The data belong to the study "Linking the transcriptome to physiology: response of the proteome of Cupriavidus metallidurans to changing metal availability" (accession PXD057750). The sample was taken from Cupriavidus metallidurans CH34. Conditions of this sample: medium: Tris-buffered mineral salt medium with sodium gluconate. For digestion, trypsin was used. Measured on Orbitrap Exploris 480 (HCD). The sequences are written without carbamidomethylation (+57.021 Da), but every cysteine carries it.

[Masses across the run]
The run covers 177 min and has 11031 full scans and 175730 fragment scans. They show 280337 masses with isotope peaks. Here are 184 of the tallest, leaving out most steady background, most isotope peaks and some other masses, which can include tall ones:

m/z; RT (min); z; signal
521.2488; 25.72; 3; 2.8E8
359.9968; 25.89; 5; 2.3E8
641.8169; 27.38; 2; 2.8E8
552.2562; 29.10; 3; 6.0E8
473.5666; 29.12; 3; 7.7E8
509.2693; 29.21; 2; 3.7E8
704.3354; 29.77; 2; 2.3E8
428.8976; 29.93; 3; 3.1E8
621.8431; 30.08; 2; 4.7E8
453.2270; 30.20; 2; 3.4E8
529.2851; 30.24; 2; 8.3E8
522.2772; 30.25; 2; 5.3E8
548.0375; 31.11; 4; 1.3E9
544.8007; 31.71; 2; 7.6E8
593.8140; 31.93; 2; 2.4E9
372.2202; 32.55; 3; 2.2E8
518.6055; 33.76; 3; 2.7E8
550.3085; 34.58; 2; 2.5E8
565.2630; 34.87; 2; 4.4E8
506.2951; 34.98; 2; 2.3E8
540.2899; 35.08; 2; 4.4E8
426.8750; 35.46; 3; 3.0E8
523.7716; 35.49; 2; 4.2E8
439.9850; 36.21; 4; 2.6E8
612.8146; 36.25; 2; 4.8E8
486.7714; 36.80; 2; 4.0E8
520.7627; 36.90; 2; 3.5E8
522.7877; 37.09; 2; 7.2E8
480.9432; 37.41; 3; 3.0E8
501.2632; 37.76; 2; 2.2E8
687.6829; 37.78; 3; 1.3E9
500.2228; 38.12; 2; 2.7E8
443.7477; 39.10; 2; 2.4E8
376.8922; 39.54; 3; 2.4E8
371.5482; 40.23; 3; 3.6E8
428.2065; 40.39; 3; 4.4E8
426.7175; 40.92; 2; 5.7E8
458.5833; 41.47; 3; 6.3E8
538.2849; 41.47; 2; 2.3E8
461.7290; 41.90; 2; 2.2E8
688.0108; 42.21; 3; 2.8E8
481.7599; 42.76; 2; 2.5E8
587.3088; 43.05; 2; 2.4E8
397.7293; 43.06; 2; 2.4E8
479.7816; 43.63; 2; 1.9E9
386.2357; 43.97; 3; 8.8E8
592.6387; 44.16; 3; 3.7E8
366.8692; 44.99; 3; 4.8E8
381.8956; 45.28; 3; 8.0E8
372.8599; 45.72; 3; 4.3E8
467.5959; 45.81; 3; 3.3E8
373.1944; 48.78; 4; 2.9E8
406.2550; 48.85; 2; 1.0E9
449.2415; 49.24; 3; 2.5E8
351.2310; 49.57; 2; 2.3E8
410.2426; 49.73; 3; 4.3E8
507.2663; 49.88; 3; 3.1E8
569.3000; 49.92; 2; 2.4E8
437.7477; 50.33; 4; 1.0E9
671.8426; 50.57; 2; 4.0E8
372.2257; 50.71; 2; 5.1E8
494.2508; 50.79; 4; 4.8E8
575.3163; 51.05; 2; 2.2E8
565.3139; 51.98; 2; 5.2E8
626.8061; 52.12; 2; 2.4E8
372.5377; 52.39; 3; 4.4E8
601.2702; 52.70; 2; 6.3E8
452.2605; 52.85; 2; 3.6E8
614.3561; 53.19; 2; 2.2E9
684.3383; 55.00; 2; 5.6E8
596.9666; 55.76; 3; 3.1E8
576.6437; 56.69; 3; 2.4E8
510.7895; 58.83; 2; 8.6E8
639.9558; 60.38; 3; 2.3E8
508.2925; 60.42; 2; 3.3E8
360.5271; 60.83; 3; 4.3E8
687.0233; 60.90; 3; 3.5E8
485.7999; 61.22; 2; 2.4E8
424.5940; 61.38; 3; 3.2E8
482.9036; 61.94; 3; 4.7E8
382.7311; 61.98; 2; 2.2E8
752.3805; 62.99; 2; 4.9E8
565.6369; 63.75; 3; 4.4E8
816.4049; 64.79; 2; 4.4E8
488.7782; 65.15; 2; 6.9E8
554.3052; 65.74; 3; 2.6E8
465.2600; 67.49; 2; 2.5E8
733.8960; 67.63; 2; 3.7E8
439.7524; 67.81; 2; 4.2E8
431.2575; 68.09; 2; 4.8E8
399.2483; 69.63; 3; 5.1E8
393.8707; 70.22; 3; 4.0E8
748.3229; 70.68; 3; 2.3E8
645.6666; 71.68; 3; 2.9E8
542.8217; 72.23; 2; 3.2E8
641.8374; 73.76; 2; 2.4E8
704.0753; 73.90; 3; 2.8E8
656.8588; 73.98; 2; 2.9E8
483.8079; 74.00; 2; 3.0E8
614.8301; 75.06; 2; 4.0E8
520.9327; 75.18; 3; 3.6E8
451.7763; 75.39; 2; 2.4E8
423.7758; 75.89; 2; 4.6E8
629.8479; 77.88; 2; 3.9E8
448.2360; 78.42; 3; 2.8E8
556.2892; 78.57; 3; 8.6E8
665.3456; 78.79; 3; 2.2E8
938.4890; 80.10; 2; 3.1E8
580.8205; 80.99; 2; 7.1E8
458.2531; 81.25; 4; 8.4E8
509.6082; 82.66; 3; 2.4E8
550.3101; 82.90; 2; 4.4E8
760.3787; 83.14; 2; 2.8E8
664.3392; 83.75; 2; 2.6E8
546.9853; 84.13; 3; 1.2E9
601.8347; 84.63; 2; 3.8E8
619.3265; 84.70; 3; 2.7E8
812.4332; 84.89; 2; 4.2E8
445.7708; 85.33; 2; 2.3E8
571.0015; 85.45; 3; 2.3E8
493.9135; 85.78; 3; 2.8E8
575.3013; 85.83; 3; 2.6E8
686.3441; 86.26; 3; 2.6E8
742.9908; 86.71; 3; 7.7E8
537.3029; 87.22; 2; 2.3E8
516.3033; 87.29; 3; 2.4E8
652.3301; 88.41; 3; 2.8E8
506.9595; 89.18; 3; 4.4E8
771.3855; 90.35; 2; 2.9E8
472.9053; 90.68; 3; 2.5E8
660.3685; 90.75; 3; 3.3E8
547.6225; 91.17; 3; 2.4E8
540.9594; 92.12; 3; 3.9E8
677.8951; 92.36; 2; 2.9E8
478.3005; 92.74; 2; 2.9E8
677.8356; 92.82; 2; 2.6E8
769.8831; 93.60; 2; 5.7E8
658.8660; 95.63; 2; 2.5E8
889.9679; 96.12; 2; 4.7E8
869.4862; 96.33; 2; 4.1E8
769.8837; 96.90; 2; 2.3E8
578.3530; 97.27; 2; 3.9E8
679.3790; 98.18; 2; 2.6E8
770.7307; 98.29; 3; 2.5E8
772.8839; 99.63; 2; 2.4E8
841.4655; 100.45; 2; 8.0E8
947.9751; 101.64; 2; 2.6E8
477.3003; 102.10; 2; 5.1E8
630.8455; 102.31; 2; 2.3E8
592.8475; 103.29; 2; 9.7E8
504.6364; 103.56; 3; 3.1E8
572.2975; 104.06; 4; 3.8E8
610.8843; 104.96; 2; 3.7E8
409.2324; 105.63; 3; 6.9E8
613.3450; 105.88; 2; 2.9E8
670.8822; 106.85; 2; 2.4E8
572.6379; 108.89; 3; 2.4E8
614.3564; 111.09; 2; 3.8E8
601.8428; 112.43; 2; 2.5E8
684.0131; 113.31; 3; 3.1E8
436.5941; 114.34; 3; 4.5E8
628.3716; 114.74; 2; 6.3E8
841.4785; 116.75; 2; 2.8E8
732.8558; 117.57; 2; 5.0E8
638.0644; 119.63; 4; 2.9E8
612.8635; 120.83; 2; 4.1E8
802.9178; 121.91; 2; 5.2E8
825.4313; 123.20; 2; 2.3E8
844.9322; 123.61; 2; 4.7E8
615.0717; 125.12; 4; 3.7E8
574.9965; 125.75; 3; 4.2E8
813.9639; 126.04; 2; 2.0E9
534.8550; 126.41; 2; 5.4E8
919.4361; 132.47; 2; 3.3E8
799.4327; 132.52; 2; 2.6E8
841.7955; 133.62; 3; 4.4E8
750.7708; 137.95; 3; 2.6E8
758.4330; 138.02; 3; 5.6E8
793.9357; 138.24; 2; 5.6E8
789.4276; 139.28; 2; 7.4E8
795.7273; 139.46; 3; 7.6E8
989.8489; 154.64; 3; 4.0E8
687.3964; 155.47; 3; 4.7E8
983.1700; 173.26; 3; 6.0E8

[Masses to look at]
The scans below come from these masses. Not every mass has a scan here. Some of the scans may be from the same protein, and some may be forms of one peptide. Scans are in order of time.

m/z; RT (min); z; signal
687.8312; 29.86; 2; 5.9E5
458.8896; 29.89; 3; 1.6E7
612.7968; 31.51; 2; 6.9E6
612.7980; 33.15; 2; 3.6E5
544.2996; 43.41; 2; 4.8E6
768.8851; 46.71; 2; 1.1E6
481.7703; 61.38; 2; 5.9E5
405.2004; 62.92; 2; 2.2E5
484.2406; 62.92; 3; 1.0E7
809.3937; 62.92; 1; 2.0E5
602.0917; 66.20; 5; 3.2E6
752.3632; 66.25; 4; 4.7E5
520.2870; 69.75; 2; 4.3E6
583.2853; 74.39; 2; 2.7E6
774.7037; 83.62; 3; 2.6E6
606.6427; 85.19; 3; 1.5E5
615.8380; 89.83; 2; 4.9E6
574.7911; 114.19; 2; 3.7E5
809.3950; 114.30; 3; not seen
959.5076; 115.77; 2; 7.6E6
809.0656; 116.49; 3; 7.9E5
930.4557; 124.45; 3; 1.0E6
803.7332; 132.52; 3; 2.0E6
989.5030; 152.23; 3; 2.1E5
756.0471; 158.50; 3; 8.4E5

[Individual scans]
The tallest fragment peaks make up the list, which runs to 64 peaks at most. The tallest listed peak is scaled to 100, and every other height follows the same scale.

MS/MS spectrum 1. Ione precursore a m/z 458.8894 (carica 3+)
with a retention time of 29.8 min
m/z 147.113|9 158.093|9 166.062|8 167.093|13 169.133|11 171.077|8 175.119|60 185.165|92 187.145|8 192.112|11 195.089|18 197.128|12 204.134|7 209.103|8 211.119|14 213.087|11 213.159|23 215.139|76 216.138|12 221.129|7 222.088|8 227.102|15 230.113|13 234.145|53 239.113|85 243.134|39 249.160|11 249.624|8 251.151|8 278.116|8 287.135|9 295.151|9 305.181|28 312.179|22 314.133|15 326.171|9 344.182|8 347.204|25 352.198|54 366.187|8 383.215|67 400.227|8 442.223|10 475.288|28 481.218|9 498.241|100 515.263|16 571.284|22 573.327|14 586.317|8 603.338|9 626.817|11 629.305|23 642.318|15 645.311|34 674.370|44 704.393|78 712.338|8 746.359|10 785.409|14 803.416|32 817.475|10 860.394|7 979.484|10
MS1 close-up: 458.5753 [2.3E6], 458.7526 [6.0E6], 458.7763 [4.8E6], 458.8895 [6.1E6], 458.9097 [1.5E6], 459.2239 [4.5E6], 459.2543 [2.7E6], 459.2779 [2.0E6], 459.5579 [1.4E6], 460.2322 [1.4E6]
Possible sequences: {"THIYNTFDAHR": "99%"}
Source protein: DSBA oxidoreductase (Rmet_5788, Q1LB29)
Annotated peaks: [(498.24, "y4"), (239.11, "b2"), (383.22, "y3"), (175.12, "y1"), (352.20, "b3"), (645.31, "y5"), (629.31, "b5"), (312.18, "y2"), (515.26, "b4"), (211.12, "a2"), (192.11, "y3^2"), (746.36, "y6"), (158.09, "y1-NH3"), (481.22, "y4-NH3"), (295.15, "y2-NH3"), (249.62, "y4^2"), (712.34, "b6-H2O"), (366.19, "y3-NH3"), (860.39, "y7")]
Further peaks fit a co-eluting peptide: VITQGITGK, 2+, precursor 458.78. Ions: y1 147.11, y2 204.13, b2 213.16, y3 305.18, y5 475.29, y7 704.39, y8 817.48

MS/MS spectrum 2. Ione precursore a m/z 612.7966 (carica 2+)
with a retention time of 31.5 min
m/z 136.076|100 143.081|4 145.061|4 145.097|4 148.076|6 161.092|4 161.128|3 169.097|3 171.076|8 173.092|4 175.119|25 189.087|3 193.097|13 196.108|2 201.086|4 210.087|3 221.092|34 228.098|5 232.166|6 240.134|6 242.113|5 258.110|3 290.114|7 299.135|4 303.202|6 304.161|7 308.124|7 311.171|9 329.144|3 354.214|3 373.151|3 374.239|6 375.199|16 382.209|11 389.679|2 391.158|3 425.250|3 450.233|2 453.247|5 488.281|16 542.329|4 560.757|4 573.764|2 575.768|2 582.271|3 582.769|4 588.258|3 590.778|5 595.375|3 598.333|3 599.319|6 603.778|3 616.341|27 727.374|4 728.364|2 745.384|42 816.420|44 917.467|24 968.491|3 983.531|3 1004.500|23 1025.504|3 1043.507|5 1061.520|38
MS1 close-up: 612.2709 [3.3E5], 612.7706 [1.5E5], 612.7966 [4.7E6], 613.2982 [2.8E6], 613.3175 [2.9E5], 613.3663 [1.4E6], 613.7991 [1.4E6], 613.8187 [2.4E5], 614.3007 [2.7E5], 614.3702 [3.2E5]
Possible sequences: {"YGSTAEQLAER": "99%"}
Source protein: DSBA oxidoreductase (Rmet_5788, Q1LB29)
Annotated peaks: [(136.08, "Y immonium"), (816.42, "y7"), (745.38, "y6"), (1061.52, "y10"), (221.09, "b2"), (616.34, "y5"), (175.12, "y1"), (917.47, "y8"), (1004.50, "y9"), (375.20, "y3"), (488.28, "y4"), (193.10, "a2"), (171.08, "int ST-H2O"), (308.12, "b3"), (304.16, "y2"), (290.11, "b3-H2O"), (599.32, "y5-NH3"), (1043.51, "y10-H2O"), (161.09, "int ST-CO"), (173.09, "int TA"), (727.37, "y6-H2O"), (145.10, "int TA-CO"), (201.09, "int AE"), (145.06, "int GS"), (391.16, "b4-H2O"), (598.33, "y5-H2O"), (189.09, "int ST"), (329.14, "int AEQ"), (258.11, "int EQ"), (450.23, "y8-H2O^2"), (728.36, "y6-NH3")]

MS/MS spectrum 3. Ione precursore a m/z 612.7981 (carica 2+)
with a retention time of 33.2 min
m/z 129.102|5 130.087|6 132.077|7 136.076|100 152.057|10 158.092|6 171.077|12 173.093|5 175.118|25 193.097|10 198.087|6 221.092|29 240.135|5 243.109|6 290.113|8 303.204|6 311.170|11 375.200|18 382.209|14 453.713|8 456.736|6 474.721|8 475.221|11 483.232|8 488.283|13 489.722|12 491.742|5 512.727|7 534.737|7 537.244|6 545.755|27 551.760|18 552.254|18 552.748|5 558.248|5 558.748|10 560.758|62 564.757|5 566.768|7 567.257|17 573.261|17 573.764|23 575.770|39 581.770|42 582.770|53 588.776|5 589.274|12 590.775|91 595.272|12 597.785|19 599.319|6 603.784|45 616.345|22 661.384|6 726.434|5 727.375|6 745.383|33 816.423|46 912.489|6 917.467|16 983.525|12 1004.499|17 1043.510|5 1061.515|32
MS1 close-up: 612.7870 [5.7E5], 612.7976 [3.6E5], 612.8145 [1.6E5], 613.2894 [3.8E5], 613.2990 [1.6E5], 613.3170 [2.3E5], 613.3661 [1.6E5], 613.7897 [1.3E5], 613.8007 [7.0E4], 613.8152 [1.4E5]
Same precursor as scan 2, but 2 min later. The peaks in common include that scan's y3, y4, y5, y6, y7, y8, y9 and y10.
Possible sequences: {"YGSTAEQLAER": "99%"}
Source protein: DSBA oxidoreductase (Rmet_5788, Q1LB29)
Annotated peaks: [(136.08, "Y immonium"), (816.42, "y7"), (603.78, "precursor-H2O^2"), (745.38, "y6"), (1061.52, "y10"), (221.09, "b2"), (175.12, "y1"), (616.35, "y5"), (375.20, "y3"), (1004.50, "y9"), (917.47, "y8"), (488.28, "y4"), (193.10, "a2"), (290.11, "b3-H2O"), (599.32, "y5-NH3"), (158.09, "y1-NH3"), (727.38, "y6-H2O"), (1043.51, "y10-H2O")]

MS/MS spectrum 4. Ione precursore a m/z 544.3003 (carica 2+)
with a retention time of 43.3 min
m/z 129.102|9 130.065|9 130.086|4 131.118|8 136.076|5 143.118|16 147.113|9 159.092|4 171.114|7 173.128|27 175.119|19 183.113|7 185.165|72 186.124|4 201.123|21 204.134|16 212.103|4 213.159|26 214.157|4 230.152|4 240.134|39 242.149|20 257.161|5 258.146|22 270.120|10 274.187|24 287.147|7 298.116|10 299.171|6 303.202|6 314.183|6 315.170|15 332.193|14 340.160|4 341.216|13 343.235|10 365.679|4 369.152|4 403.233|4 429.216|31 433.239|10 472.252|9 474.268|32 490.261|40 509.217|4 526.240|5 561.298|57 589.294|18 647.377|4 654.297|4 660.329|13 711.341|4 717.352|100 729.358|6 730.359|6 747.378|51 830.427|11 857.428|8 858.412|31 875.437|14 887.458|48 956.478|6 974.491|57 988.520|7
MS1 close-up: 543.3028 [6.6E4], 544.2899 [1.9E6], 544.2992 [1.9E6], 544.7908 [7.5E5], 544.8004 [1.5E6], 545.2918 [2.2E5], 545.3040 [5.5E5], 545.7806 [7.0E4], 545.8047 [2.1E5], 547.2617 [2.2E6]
Possible sequences: {"VLQWAGTQGK": "99%"}
Source protein: DSBA oxidoreductase (Rmet_5788, Q1LB29)
Annotated peaks: [(185.17, "a2"), (561.30, "y6"), (747.38, "y7"), (490.26, "y5"), (429.22, "y8-H2O^2"), (858.41, "y8-NH3"), (213.16, "b2"), (242.15, "int LQ"), (204.13, "y2"), (315.17, "y3-NH3"), (875.44, "y8"), (332.19, "y3"), (341.22, "b3"), (433.24, "y4"), (472.25, "y5-H2O"), (147.11, "y1"), (129.10, "y1-H2O"), (857.43, "y8-H2O"), (988.52, "y9"), (314.18, "y3-H2O"), (130.09, "y1-NH3"), (159.09, "W immonium"), (365.68, "y7-NH3^2"), (214.16, "int LQ-CO"), (186.12, "y2-H2O")]

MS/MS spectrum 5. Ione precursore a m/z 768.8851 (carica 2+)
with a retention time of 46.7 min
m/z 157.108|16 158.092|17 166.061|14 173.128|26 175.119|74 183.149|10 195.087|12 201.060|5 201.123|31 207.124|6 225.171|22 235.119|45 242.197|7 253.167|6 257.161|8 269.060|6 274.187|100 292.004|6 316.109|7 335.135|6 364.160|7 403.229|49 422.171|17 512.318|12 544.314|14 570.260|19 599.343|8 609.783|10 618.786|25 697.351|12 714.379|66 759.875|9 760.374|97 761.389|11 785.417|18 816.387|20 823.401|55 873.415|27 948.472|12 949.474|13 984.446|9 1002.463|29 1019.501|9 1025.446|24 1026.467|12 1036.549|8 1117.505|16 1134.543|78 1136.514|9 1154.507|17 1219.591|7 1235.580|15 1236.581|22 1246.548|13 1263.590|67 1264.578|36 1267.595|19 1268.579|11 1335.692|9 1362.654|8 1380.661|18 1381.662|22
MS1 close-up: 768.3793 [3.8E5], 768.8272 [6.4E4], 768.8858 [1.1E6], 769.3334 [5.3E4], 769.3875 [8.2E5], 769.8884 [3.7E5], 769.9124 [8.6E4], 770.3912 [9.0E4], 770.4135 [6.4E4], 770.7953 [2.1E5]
Possible sequences: {"RILESDAYADEVR": "99%"}
Source protein: DSBA oxidoreductase (Rmet_5788, Q1LB29)
Annotated peaks: [(274.19, "y2"), (760.37, "precursor-NH3^2"), (1134.54, "b10"), (175.12, "y1"), (1263.59, "b11"), (714.38, "b6"), (823.40, "y7"), (403.23, "y3"), (1025.45, "y9"), (1381.66, "y12 iso1"), (1267.60, "y11"), (785.42, "b7"), (1380.66, "y12"), (1154.51, "y10"), (158.09, "y1-NH3"), (157.11, "y1-H2O"), (1117.51, "b10-NH3"), (949.47, "b8 iso1"), (1246.55, "b11-NH3"), (948.47, "b8"), (512.32, "b4"), (697.35, "b6-NH3"), (759.88, "precursor-H2O^2"), (1019.50, "b9"), (257.16, "y2-NH3"), (599.34, "b5"), (1362.65, "b12"), (242.20, "a2"), (253.17, "b2-NH3")]

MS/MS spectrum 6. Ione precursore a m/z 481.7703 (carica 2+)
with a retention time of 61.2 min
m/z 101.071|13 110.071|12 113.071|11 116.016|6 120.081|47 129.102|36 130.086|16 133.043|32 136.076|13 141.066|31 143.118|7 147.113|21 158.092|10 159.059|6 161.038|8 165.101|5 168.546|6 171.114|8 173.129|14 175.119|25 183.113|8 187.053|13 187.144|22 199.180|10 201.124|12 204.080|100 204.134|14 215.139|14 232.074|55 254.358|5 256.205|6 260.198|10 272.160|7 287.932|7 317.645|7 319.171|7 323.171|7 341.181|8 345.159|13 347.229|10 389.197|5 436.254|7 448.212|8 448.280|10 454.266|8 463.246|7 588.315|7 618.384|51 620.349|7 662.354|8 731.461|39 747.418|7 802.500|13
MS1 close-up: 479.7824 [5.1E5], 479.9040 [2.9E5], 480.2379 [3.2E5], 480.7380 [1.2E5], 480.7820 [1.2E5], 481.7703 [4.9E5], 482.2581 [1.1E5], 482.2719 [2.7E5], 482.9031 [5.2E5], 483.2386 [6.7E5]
Possible sequences: {"CAIGLTSLK": "99%"}
Source protein: DSBA oxidoreductase (Rmet_5788, Q1LB29)
Annotated peaks: [(204.08, "a2"), (232.07, "b2"), (618.38, "y6"), (731.46, "y7"), (129.10, "y1-H2O"), (133.04, "a1"), (187.14, "int LT-CO"), (147.11, "y1"), (130.09, "y1-NH3"), (215.14, "int LT"), (173.13, "int SL-CO"), (345.16, "b3"), (802.50, "y8"), (201.12, "int SL"), (448.28, "y4"), (347.23, "y3"), (260.20, "y2"), (183.11, "int SL-H2O"), (171.11, "int IG"), (143.12, "int IG-CO"), (272.16, "int GLT")]

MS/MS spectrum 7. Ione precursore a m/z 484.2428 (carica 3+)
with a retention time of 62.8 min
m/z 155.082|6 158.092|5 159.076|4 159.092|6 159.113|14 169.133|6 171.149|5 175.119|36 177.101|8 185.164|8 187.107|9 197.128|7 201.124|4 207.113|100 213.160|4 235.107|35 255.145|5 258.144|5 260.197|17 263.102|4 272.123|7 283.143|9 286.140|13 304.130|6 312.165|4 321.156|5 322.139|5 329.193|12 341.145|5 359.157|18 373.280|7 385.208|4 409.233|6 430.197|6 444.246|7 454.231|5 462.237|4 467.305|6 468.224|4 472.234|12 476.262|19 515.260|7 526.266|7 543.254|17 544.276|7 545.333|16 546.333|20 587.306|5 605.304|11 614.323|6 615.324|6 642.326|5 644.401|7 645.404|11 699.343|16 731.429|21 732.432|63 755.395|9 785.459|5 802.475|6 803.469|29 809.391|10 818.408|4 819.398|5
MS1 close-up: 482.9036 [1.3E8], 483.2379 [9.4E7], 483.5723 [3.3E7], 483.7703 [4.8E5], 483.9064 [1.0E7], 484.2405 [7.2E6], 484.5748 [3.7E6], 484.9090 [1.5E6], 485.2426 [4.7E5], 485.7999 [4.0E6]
Possible sequences: {"ERGEAVGFEFGPR": "99%"}
Source protein: DSBA oxidoreductase (Rmet_5788, Q1LB29)
Annotated peaks: [(175.12, "y1"), (476.26, "y4"), (543.25, "b5"), (699.34, "b7"), (329.19, "y3"), (605.30, "y5"), (809.39, "y7"), (515.26, "a5"), (614.32, "a6"), (642.33, "b6"), (158.09, "y1-NH3"), (255.15, "y2-NH3"), (312.17, "y3-NH3")]
Further peaks fit a co-eluting peptide: YASVGDIIK, 2+, precursor 483.27. Ions: b2 235.11, y2 260.20, b3 322.14, y3 373.28, y5 545.33, y6 644.40, y7 731.43

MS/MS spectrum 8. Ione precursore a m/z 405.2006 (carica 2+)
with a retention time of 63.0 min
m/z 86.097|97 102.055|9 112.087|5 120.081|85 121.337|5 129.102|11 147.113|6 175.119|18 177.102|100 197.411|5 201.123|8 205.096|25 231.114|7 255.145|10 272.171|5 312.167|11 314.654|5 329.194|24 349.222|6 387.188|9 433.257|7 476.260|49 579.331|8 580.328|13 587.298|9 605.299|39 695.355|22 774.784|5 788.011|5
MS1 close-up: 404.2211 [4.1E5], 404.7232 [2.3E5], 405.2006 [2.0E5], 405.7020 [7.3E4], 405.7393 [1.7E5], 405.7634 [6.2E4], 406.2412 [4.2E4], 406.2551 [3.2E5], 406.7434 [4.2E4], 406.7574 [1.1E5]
Against scan 7, this peptide measures about 641.32 Da lighter. The two peak together, so the shorter may have broken off the longer in the ion source. The peaks in common include scan 7's y1, y3, y4 and y5.
Possible sequences: {"GFEFGPR": "99%"}
Source protein: DSBA oxidoreductase (Rmet_5788, Q1LB29)
Annotated peaks: [(177.10, "a2"), (120.08, "F immonium"), (476.26, "y4"), (605.30, "y5"), (205.10, "b2"), (329.19, "y3"), (175.12, "y1"), (312.17, "y3-NH3"), (255.15, "y2-NH3"), (102.06, "E immonium"), (587.30, "y5-H2O"), (112.09, "R-NH3 immonium"), (272.17, "y2")]

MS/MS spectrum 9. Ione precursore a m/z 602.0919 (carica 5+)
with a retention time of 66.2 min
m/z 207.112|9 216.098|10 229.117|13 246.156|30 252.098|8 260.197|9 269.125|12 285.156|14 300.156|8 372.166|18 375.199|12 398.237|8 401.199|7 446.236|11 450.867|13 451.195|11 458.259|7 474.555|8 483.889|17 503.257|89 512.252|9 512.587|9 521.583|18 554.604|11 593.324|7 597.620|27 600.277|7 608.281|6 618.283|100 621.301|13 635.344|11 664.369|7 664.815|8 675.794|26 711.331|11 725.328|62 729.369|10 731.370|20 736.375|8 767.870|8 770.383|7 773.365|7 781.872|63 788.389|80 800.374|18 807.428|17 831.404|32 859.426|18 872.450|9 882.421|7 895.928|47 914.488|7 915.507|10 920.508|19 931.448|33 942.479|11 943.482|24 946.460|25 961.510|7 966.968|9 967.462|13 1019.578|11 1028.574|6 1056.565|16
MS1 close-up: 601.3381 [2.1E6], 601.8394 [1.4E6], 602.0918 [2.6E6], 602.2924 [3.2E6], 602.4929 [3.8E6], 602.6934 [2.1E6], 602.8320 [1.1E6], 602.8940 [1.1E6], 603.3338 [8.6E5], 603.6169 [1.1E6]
Possible sequences: {"AYHGAGKDPSNHDVIVEAAQSAGLDGAEAR": "99%"}
Source protein: DSBA oxidoreductase (Rmet_5788, Q1LB29)
Annotated peaks: [(618.28, "y6"), (503.26, "y5"), (788.39, "y8"), (781.87, "b15^2"), (725.33, "b14^2"), (895.93, "b17^2"), (931.45, "b18^2"), (831.40, "b16^2"), (246.16, "y2"), (597.62, "b17^3"), (675.79, "b13^2"), (946.46, "y10"), (731.37, "y7"), (859.43, "y9"), (372.17, "b3"), (521.58, "b15^3"), (800.37, "b8"), (483.89, "b14^3"), (229.12, "b7^3"), (967.46, "b19^2 iso1"), (450.87, "b13^3"), (621.30, "b18^3"), (375.20, "y3"), (554.60, "b16^3"), (446.24, "y4"), (216.10, "int QS"), (966.97, "b19^2"), (207.11, "a2"), (300.16, "int VEA"), (770.38, "y8-H2O"), (773.37, "b15-NH3^2"), (600.28, "y6-H2O")]
Further peaks fit a co-eluting peptide: GQVLATPDIYK, 2+, precursor 602.83. Ions: b3 285.16, b4 398.24, y5 635.34, y7 807.43, y8 920.51, y9 1019.58

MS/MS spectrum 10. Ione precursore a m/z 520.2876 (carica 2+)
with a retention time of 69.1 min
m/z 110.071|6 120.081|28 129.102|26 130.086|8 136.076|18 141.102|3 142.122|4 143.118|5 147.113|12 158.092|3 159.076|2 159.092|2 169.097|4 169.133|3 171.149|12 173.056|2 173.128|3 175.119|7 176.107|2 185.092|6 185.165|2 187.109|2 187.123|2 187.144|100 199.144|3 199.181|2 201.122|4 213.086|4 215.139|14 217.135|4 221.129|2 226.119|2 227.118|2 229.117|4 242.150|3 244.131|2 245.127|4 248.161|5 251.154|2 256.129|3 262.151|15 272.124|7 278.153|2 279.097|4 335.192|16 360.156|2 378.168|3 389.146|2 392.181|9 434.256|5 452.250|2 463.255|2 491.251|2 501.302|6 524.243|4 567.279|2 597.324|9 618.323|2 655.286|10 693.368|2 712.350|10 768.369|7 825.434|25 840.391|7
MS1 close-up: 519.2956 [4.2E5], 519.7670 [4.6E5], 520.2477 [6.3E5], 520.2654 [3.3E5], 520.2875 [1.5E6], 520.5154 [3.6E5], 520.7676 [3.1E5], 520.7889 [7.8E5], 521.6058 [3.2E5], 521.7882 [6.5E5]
Possible sequences: {"TILDYVSTK": "99%"}
Source protein: DSBA oxidoreductase (Rmet_5788, Q1LB29)
Annotated peaks: [(187.14, "a2"), (129.10, "y1-H2O"), (825.43, "y7"), (136.08, "Y immonium"), (335.19, "y3"), (215.14, "b2"), (147.11, "y1"), (712.35, "y6"), (392.18, "int LDY"), (597.32, "y5"), (130.09, "y1-NH3"), (434.26, "y4"), (248.16, "y2"), (169.10, "int VS-H2O"), (201.12, "int LD-CO"), (279.10, "int DY"), (229.12, "int LD"), (378.17, "int DYV"), (187.11, "int VS"), (491.25, "int LDYV")]
Further peaks fit a co-eluting peptide: GDVLMFDSR, 2+, precursor 520.25. Ions: b2 173.06, y1 175.12, y2 262.15, b3 272.12, y4 524.24, y5 655.29, y6 768.37

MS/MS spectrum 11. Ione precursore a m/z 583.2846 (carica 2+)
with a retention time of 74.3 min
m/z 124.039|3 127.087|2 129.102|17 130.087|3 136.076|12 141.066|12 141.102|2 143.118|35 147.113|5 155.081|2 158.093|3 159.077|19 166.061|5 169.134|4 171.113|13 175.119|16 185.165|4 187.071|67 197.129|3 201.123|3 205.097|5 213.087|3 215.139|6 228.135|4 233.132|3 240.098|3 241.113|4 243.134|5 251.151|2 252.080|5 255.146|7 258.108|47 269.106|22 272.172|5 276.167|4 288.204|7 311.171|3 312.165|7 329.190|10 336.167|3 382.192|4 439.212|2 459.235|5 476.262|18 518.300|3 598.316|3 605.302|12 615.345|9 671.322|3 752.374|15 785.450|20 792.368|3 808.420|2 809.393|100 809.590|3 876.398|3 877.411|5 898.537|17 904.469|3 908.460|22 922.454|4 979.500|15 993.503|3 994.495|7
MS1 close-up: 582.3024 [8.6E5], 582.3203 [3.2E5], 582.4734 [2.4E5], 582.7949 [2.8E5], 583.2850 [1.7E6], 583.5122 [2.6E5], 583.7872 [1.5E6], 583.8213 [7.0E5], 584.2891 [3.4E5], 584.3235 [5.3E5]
Against scan 7, the neutral mass is about 285.15 Da lighter. The peaks in common include scan 7's y1, y3, y4, y5 and y7. Moved by the same mass: that scan's b5 to 258.11 (b3 here).
Possible sequences: {"GEAVGFEFGPR": "99%"}
Source protein: DSBA oxidoreductase (Rmet_5788, Q1LB29)
Annotated peaks: [(809.39, "y7"), (187.07, "b2"), (258.11, "b3"), (143.12, "int AV-CO"), (908.46, "y8"), (159.08, "a2"), (476.26, "y4"), (175.12, "y1"), (752.37, "y6"), (979.50, "y9"), (171.11, "int AV"), (605.30, "y5"), (329.19, "y3"), (312.17, "y3-NH3"), (255.15, "y2-NH3"), (272.17, "y2"), (205.10, "int GF"), (459.24, "y4-NH3"), (228.14, "int AVG"), (158.09, "y1-NH3"), (240.10, "b3-H2O"), (792.37, "y7-NH3"), (127.09, "int GP-CO"), (155.08, "int GP")]

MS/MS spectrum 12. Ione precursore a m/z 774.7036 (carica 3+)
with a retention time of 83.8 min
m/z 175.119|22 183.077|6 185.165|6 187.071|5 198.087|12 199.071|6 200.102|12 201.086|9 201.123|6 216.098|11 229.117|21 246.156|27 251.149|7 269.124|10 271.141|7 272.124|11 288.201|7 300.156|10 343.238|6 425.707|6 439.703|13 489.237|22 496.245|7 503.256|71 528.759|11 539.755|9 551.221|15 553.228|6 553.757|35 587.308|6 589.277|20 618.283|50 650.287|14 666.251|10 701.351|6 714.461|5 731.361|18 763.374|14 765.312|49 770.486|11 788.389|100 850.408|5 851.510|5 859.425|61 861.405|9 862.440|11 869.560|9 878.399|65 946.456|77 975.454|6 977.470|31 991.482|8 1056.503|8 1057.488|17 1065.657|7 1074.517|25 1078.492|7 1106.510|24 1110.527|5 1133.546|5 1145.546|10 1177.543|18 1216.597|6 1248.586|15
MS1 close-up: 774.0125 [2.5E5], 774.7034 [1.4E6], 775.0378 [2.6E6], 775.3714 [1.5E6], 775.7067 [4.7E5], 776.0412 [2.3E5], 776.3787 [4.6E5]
Relative to scan 9, the neutral mass is about 684.33 Da lighter. The peaks in common include that scan's y2, y5, y6, y7, y8, y9 and y10. Moved by the same mass, divided by the ion's charge: scan 9's b15^2 to 439.70 (b8^2 here), b16^2 to 489.24 (b9^2 here), b17^2 to 553.76 (b10^2 here), b18^2 to 589.28 (b11^2 here).
Possible sequences: {"DPSNHDVIVEAAQSAGLDGAEAR": "99%"}
Source protein: DSBA oxidoreductase (Rmet_5788, Q1LB29)
Annotated peaks: [(788.39, "y8"), (946.46, "y10"), (503.26, "y5"), (878.40, "b8"), (859.43, "y9"), (618.28, "y6"), (765.31, "b7"), (553.76, "b10^2"), (977.47, "b9"), (246.16, "y2"), (1074.52, "y11"), (1106.51, "b10"), (175.12, "y1"), (489.24, "b9^2"), (229.12, "int VE"), (589.28, "b11^2"), (1177.54, "b11"), (731.36, "y7"), (1057.49, "y11-NH3"), (1248.59, "b12"), (551.22, "b5"), (650.29, "int PSNHDV"), (439.70, "b8^2"), (198.09, "int QS-H2O"), (200.10, "int AQ"), (272.12, "a3"), (216.10, "int QS"), (528.76, "y11-H2O^2"), (300.16, "int VEA"), (1145.55, "y12"), (666.25, "b6"), (201.09, "int EA"), (1056.50, "y11-H2O"), (271.14, "int AAQ"), (1216.60, "y13"), (183.08, "int EA-H2O"), (201.12, "int VE-CO"), (850.41, "a8")]

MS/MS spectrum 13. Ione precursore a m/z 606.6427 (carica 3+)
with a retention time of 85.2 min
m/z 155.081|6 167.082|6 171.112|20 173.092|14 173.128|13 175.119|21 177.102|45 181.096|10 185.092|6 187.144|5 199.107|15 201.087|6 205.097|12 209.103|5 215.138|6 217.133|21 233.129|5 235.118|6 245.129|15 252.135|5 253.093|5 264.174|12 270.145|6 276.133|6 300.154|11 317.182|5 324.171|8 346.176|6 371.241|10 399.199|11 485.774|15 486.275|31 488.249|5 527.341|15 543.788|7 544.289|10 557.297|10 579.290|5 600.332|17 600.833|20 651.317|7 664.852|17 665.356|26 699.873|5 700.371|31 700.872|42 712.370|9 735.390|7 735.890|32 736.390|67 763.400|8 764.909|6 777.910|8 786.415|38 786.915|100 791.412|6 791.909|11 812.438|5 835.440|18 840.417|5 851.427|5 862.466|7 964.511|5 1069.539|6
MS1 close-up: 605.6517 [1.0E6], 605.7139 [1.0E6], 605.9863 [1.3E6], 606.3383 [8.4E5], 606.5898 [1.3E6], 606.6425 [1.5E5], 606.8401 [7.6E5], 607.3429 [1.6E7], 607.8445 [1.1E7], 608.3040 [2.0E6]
Possible sequences: unknown

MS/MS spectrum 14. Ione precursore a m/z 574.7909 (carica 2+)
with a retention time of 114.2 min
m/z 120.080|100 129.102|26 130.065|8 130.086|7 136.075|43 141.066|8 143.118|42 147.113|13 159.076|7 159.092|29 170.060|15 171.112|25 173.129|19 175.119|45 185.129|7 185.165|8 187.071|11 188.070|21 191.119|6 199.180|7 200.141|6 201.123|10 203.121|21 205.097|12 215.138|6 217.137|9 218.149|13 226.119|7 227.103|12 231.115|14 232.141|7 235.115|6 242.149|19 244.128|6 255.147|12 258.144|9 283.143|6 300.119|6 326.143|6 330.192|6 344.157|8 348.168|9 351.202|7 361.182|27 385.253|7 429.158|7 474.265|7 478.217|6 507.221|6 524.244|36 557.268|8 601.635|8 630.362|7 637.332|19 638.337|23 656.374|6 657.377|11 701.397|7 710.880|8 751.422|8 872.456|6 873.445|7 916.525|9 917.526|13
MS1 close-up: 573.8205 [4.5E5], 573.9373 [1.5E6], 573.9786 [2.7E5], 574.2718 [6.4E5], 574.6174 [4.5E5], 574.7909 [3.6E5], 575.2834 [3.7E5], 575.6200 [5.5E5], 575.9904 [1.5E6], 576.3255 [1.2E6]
Possible sequences: not identified

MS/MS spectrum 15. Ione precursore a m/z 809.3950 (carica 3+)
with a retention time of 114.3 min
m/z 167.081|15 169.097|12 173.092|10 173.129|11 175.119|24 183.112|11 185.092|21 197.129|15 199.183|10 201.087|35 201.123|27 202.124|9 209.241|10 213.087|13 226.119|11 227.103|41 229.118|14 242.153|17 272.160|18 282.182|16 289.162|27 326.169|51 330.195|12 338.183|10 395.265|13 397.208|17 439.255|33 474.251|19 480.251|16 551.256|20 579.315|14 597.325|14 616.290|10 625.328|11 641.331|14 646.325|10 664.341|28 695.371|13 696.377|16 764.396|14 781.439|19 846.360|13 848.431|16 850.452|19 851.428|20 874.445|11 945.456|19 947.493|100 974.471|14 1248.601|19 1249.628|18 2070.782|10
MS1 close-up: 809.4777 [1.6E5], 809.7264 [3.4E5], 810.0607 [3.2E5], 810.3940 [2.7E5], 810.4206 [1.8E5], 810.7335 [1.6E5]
Possible sequences: {"AEVAQFQSM(ox)GIN(deam)SVPSVIFDNR": "85%", "anything else": "15%"}
Source protein: DSBA oxidoreductase (Rmet_5788, Q1LB29)
Annotated peaks: [(947.49, "y8"), (201.09, "b2"), (664.34, "y5"), (289.16, "y2"), (175.12, "y1"), (551.26, "y4"), (474.25, "y8^2"), (272.16, "a3"), (646.33, "b6"), (173.09, "a2")]

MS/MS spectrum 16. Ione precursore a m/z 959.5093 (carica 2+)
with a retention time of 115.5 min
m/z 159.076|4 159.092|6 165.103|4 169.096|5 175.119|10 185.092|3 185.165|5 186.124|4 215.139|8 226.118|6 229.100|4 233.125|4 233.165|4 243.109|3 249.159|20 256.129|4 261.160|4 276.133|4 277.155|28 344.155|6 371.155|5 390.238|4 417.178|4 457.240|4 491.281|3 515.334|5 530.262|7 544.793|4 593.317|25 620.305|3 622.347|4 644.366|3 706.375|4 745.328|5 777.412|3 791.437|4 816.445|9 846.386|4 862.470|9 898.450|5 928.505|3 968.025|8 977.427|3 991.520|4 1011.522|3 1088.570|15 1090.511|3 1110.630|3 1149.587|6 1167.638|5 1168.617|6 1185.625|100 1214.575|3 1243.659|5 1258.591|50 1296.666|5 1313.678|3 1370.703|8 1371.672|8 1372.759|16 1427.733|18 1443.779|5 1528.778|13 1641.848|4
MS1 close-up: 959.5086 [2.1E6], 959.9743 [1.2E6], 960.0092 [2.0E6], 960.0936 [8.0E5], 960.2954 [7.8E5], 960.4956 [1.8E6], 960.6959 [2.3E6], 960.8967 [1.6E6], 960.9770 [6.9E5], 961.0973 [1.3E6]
Possible sequences: {"YLLTGGQPPEAFEQVIR": "99%"}
Source protein: DSBA oxidoreductase (Rmet_5788, Q1LB29)
Annotated peaks: [(1185.63, "y10"), (277.16, "b2"), (593.32, "y10^2"), (249.16, "a2"), (1427.73, "y13"), (1088.57, "y9"), (1528.78, "y14"), (175.12, "y1"), (862.47, "y7"), (1370.70, "y12"), (215.14, "int LT"), (226.12, "int QP"), (1168.62, "y10-NH3"), (344.16, "int TGGQ"), (515.33, "y4"), (1296.67, "y11-NH3"), (1167.64, "y10-H2O"), (544.79, "y9^2"), (390.24, "b3"), (1641.85, "y15"), (159.08, "int TG"), (991.52, "y8"), (791.44, "y6"), (243.11, "int GGQ"), (644.37, "y5"), (491.28, "b4"), (1313.68, "y11")]

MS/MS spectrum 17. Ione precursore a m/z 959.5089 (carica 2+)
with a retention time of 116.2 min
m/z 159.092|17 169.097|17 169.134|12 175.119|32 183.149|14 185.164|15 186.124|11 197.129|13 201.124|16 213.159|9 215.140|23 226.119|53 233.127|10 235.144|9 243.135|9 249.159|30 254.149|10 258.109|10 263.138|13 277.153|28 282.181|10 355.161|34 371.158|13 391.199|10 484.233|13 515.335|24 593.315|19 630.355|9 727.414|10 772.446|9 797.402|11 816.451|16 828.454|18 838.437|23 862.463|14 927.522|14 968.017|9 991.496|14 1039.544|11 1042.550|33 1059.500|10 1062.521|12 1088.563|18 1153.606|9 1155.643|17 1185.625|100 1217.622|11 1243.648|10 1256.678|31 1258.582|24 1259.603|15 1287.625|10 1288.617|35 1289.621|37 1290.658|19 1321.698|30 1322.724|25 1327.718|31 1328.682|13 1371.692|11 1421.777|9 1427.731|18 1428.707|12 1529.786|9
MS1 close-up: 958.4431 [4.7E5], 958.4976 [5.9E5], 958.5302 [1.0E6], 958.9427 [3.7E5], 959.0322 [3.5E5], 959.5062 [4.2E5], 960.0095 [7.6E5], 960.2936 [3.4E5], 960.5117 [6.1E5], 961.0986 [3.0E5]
The same precursor as scan 16. Recurring here: that scan's b2, y1, y4, y7, y9, y10, y10^2 and y13.
Possible sequences: {"YLLTGGQPPEAFEQVIR": "90%"}
Source protein: DSBA oxidoreductase (Rmet_5788, Q1LB29)
Annotated peaks: [(1185.63, "y10"), (175.12, "y1"), (249.16, "a2"), (277.15, "b2"), (515.34, "y4"), (593.32, "y10^2"), (1427.73, "y13"), (1088.56, "y9"), (862.46, "y7")]

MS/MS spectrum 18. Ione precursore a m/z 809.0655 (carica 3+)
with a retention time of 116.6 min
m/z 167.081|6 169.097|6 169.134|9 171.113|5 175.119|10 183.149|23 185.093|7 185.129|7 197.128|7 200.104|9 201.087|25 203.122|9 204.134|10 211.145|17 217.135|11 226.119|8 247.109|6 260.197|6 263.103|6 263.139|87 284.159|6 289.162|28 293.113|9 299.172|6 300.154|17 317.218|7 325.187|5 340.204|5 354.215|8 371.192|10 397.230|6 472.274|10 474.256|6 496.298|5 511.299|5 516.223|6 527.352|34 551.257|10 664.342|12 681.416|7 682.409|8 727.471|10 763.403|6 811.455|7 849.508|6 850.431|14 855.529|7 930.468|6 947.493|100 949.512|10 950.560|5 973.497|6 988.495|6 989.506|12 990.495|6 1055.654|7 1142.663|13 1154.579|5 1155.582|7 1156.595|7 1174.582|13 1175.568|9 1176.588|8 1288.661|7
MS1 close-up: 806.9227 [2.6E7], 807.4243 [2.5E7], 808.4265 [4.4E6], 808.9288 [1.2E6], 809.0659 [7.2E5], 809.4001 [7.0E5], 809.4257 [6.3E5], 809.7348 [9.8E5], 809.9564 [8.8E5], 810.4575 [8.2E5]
Relative to scan 15, this peptide measures about 0.99 Da lighter. Recurring here: scan 15's b2, y1, y2, y4, y5, y8 and y8^2.
Possible sequences: {"AEVAQFQSM(ox)GINSVPSVIFDNR": "90%"}
Source protein: DSBA oxidoreductase (Rmet_5788, Q1LB29)
Annotated peaks: [(947.49, "y8"), (289.16, "y2"), (201.09, "b2"), (300.15, "b3"), (664.34, "y5"), (175.12, "y1"), (551.26, "y4"), (371.19, "b4"), (474.26, "y8^2"), (284.16, "int SVP"), (299.17, "int VAQ"), (763.40, "y6"), (930.47, "y8-NH3")]

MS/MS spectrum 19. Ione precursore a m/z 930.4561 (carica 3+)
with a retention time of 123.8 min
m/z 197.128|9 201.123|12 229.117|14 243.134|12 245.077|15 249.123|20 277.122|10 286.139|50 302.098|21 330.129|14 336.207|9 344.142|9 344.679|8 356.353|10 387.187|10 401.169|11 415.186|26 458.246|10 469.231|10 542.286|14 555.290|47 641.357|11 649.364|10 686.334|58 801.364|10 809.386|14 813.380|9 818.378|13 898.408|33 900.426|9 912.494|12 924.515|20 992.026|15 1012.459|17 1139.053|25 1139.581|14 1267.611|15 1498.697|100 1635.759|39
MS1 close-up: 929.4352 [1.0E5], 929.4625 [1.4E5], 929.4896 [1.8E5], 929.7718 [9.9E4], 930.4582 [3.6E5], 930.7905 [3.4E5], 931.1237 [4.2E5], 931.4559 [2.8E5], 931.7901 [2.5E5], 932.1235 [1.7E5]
Possible sequences: {"LGDEVEAEIVVHPFELNPDMPPEGR": "90%"}
Source protein: DSBA oxidoreductase (Rmet_5788, Q1LB29)
Annotated peaks: [(1498.70, "y13"), (686.33, "y6"), (286.14, "b3"), (555.29, "y5"), (1635.76, "y14"), (898.41, "y8"), (415.19, "b4"), (302.10, "int GDE"), (1012.46, "y9"), (245.08, "int DE"), (809.39, "y14-H2O^2"), (229.12, "int EV"), (330.13, "int EAE"), (818.38, "y14^2"), (201.12, "int EV-CO"), (243.13, "int EI"), (401.17, "int GDEV"), (387.19, "a4"), (801.36, "y7")]

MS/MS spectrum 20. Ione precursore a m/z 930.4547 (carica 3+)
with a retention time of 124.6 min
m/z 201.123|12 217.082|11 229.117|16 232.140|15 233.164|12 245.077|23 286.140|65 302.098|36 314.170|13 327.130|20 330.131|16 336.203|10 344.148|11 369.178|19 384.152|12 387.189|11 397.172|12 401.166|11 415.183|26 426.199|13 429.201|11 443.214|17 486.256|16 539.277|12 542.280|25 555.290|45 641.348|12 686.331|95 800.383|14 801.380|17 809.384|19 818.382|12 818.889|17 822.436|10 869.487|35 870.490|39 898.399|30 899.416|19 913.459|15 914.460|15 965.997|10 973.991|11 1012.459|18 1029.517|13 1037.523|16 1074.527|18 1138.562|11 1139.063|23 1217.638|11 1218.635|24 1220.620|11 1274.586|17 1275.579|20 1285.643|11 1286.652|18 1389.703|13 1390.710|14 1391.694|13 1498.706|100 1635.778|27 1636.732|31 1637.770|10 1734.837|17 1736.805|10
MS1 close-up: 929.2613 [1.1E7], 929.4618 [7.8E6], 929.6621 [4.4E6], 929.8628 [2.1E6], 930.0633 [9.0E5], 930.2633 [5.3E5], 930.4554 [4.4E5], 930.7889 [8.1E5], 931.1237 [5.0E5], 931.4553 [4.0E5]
Same precursor as scan 19. Shared peaks include that scan's b4, y5, y6, y8, y9, y13, y14 and y14^2.
Possible sequences: {"LGDEVEAEIVVHPFELNPDMPPEGR": "99%"}
Source protein: DSBA oxidoreductase (Rmet_5788, Q1LB29)
Annotated peaks: [(1498.71, "y13"), (686.33, "y6"), (286.14, "b3"), (555.29, "y5"), (302.10, "int GDE"), (898.40, "y8"), (1635.78, "y14"), (415.18, "b4"), (245.08, "int DE"), (1139.06, "y20^2 iso1"), (327.13, "int NPD"), (809.38, "y14-H2O^2"), (1012.46, "y9"), (818.89, "y14^2 iso1"), (443.21, "int EAEI"), (1734.84, "y15"), (330.13, "int EAE"), (1037.52, "b10-H2O"), (229.12, "int EV"), (232.14, "y2"), (1029.52, "y18-H2O^2"), (314.17, "int AEI"), (201.12, "int EV-CO"), (818.38, "y14^2"), (397.17, "b4-H2O"), (1138.56, "y20^2"), (344.15, "int DEV"), (973.99, "y17^2"), (401.17, "int GDEV"), (217.08, "int DE-CO"), (387.19, "a4"), (429.20, "int EVEA"), (336.20, "int VVH")]

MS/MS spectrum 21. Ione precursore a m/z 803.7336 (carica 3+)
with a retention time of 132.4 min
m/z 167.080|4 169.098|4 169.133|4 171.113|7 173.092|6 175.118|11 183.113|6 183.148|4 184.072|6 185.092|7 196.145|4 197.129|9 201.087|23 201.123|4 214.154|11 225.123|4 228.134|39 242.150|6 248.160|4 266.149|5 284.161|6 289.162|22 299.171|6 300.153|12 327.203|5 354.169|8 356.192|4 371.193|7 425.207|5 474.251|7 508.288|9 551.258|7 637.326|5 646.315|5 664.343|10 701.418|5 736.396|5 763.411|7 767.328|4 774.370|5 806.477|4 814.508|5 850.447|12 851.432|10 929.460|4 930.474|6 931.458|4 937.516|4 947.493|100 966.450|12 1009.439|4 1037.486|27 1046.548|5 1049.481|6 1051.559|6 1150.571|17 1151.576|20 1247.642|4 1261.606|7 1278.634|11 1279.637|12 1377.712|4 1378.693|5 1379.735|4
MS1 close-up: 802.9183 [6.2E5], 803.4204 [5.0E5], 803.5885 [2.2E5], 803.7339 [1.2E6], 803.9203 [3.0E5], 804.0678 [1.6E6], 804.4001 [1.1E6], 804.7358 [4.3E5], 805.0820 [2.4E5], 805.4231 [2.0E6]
Against scan 18, this peptide measures about 16.00 Da lighter. The peaks in common include scan 18's b4, y1, y2, y4, y5, y6, y8 and y8^2.
Possible sequences: {"AEVAQFQSMGINSVPSVIFDNR": "99%"}
Source protein: DSBA oxidoreductase (Rmet_5788, Q1LB29)
Annotated peaks: [(947.49, "y8"), (201.09, "b2"), (289.16, "y2"), (300.15, "b3"), (850.45, "y7"), (175.12, "y1"), (664.34, "y5"), (197.13, "int VP"), (371.19, "b4"), (185.09, "int PS"), (763.41, "y6"), (171.11, "int VA"), (551.26, "y4"), (474.25, "y8^2"), (1049.48, "b10"), (930.47, "y8-NH3"), (173.09, "a2"), (299.17, "int VAQ"), (284.16, "int SVP"), (646.32, "b6"), (266.15, "int SVP-H2O"), (1046.55, "y9"), (774.37, "b7"), (169.13, "int VP-CO"), (167.08, "int PS-H2O"), (1247.64, "y11")]
Further peaks fit a co-eluting peptide: GAVVQLADDVEGYLR, 2+, precursor 802.92. Ions: b3 228.13, b4 327.20, y4 508.29, y5 637.33, y6 736.40, y8 966.45, y9 1037.49, y10 1150.57, y11 1278.63

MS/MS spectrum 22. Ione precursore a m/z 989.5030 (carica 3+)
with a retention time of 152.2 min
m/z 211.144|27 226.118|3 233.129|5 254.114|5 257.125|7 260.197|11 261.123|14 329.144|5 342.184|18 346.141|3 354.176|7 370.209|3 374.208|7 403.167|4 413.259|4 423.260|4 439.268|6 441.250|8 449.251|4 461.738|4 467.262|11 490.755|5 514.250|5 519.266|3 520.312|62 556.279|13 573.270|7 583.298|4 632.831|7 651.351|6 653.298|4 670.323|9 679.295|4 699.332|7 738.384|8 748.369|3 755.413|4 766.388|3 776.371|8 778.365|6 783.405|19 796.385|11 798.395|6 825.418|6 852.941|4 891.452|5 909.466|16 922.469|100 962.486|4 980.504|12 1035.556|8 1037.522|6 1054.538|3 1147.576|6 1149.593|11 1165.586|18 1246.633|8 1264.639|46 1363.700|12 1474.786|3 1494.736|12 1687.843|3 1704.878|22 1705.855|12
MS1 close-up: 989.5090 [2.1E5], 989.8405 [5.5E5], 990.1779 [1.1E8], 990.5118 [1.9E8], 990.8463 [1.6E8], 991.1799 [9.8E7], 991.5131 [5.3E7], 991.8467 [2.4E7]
Possible sequences: no reliable match

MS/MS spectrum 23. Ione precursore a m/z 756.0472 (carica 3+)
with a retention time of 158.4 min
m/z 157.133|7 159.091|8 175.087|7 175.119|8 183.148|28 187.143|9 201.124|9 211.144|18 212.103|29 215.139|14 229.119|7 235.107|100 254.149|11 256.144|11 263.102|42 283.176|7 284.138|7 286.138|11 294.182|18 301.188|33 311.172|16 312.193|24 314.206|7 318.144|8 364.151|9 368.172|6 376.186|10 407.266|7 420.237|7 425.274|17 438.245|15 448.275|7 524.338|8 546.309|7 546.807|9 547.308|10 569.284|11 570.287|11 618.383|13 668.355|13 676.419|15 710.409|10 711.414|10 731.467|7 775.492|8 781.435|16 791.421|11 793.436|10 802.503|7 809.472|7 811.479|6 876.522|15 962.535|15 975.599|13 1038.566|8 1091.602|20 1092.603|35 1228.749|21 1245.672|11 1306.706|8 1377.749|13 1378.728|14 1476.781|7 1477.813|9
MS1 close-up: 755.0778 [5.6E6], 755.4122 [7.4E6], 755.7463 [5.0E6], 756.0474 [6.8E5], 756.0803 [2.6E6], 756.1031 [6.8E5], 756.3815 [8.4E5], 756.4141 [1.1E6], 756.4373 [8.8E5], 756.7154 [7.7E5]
Against scan 6, the neutral mass is about 1303.59 Da heavier. The peaks in common include that scan's y4, y6, y7 and y8.
Possible sequences: {"IDFVSDIACPWCAIGLTSLK": "90%"}
Source protein: DSBA oxidoreductase (Rmet_5788, Q1LB29)
Annotated peaks: [(962.54, "y9"), (618.38, "y6"), (1245.67, "y11"), (376.19, "b3"), (201.12, "a2"), (159.09, "W immonium"), (731.47, "y7"), (802.50, "y8"), (229.12, "b2"), (448.28, "y4")]
Further peaks fit a co-eluting peptide: DFTPITLVADVPNVLVMHPGK, 3+, precursor 755.08. Ions: b2 263.10, y3 301.19, b3 364.15, y4 438.25, y5 569.28, y6 668.36, y7 781.44, y10 1091.60

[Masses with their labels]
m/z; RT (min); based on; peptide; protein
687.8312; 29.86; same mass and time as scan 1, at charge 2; THIYNTFDAHR; DSBA oxidoreductase (Q1LB29)
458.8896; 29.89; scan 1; THIYNTFDAHR; DSBA oxidoreductase (Q1LB29)
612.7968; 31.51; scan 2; YGSTAEQLAER; DSBA oxidoreductase (Q1LB29)
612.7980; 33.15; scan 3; YGSTAEQLAER; DSBA oxidoreductase (Q1LB29)
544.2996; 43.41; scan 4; VLQWAGTQGK; DSBA oxidoreductase (Q1LB29)
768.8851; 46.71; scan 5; RILESDAYADEVR; DSBA oxidoreductase (Q1LB29)
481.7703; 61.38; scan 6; CAIGLTSLK; DSBA oxidoreductase (Q1LB29)
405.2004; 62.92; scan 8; GFEFGPR; DSBA oxidoreductase (Q1LB29)
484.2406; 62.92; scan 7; ERGEAVGFEFGPR; DSBA oxidoreductase (Q1LB29)
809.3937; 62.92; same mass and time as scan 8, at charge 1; GFEFGPR; DSBA oxidoreductase (Q1LB29)
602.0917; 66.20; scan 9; AYHGAGKDPSNHDVIVEAAQSAGLDGAEAR; DSBA oxidoreductase (Q1LB29)
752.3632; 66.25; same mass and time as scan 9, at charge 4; AYHGAGKDPSNHDVIVEAAQSAGLDGAEAR; DSBA oxidoreductase (Q1LB29)
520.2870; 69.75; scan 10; TILDYVSTK; DSBA oxidoreductase (Q1LB29)
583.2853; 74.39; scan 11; GEAVGFEFGPR; DSBA oxidoreductase (Q1LB29)
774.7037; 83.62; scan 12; DPSNHDVIVEAAQSAGLDGAEAR; DSBA oxidoreductase (Q1LB29)
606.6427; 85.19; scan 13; not assigned; -
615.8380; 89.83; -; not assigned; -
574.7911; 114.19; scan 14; not assigned; -
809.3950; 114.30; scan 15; AEVAQFQSM(ox)GIN(deam)SVPSVIFDNR; DSBA oxidoreductase (Q1LB29)
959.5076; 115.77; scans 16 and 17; YLLTGGQPPEAFEQVIR; DSBA oxidoreductase (Q1LB29)
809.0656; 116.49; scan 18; AEVAQFQSM(ox)GINSVPSVIFDNR; DSBA oxidoreductase (Q1LB29)
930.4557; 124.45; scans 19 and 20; LGDEVEAEIVVHPFELNPDMPPEGR; DSBA oxidoreductase (Q1LB29)
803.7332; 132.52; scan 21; AEVAQFQSMGINSVPSVIFDNR; DSBA oxidoreductase (Q1LB29)
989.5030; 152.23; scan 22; not assigned; -
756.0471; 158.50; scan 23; IDFVSDIACPWCAIGLTSLK; DSBA oxidoreductase (Q1LB29)

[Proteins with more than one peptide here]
- Scans 1, 2, 3, 4, 5, 6, 7, 8, 9, 10, 11, 12, 15, 16, 17, 18, 19, 20, 21 and 23: 15 peptides of DSBA oxidoreductase (Rmet_5788, Q1LB29). These scans cover residues 7-26, 32-76, 82-115 and 126-207 of its 215 residues.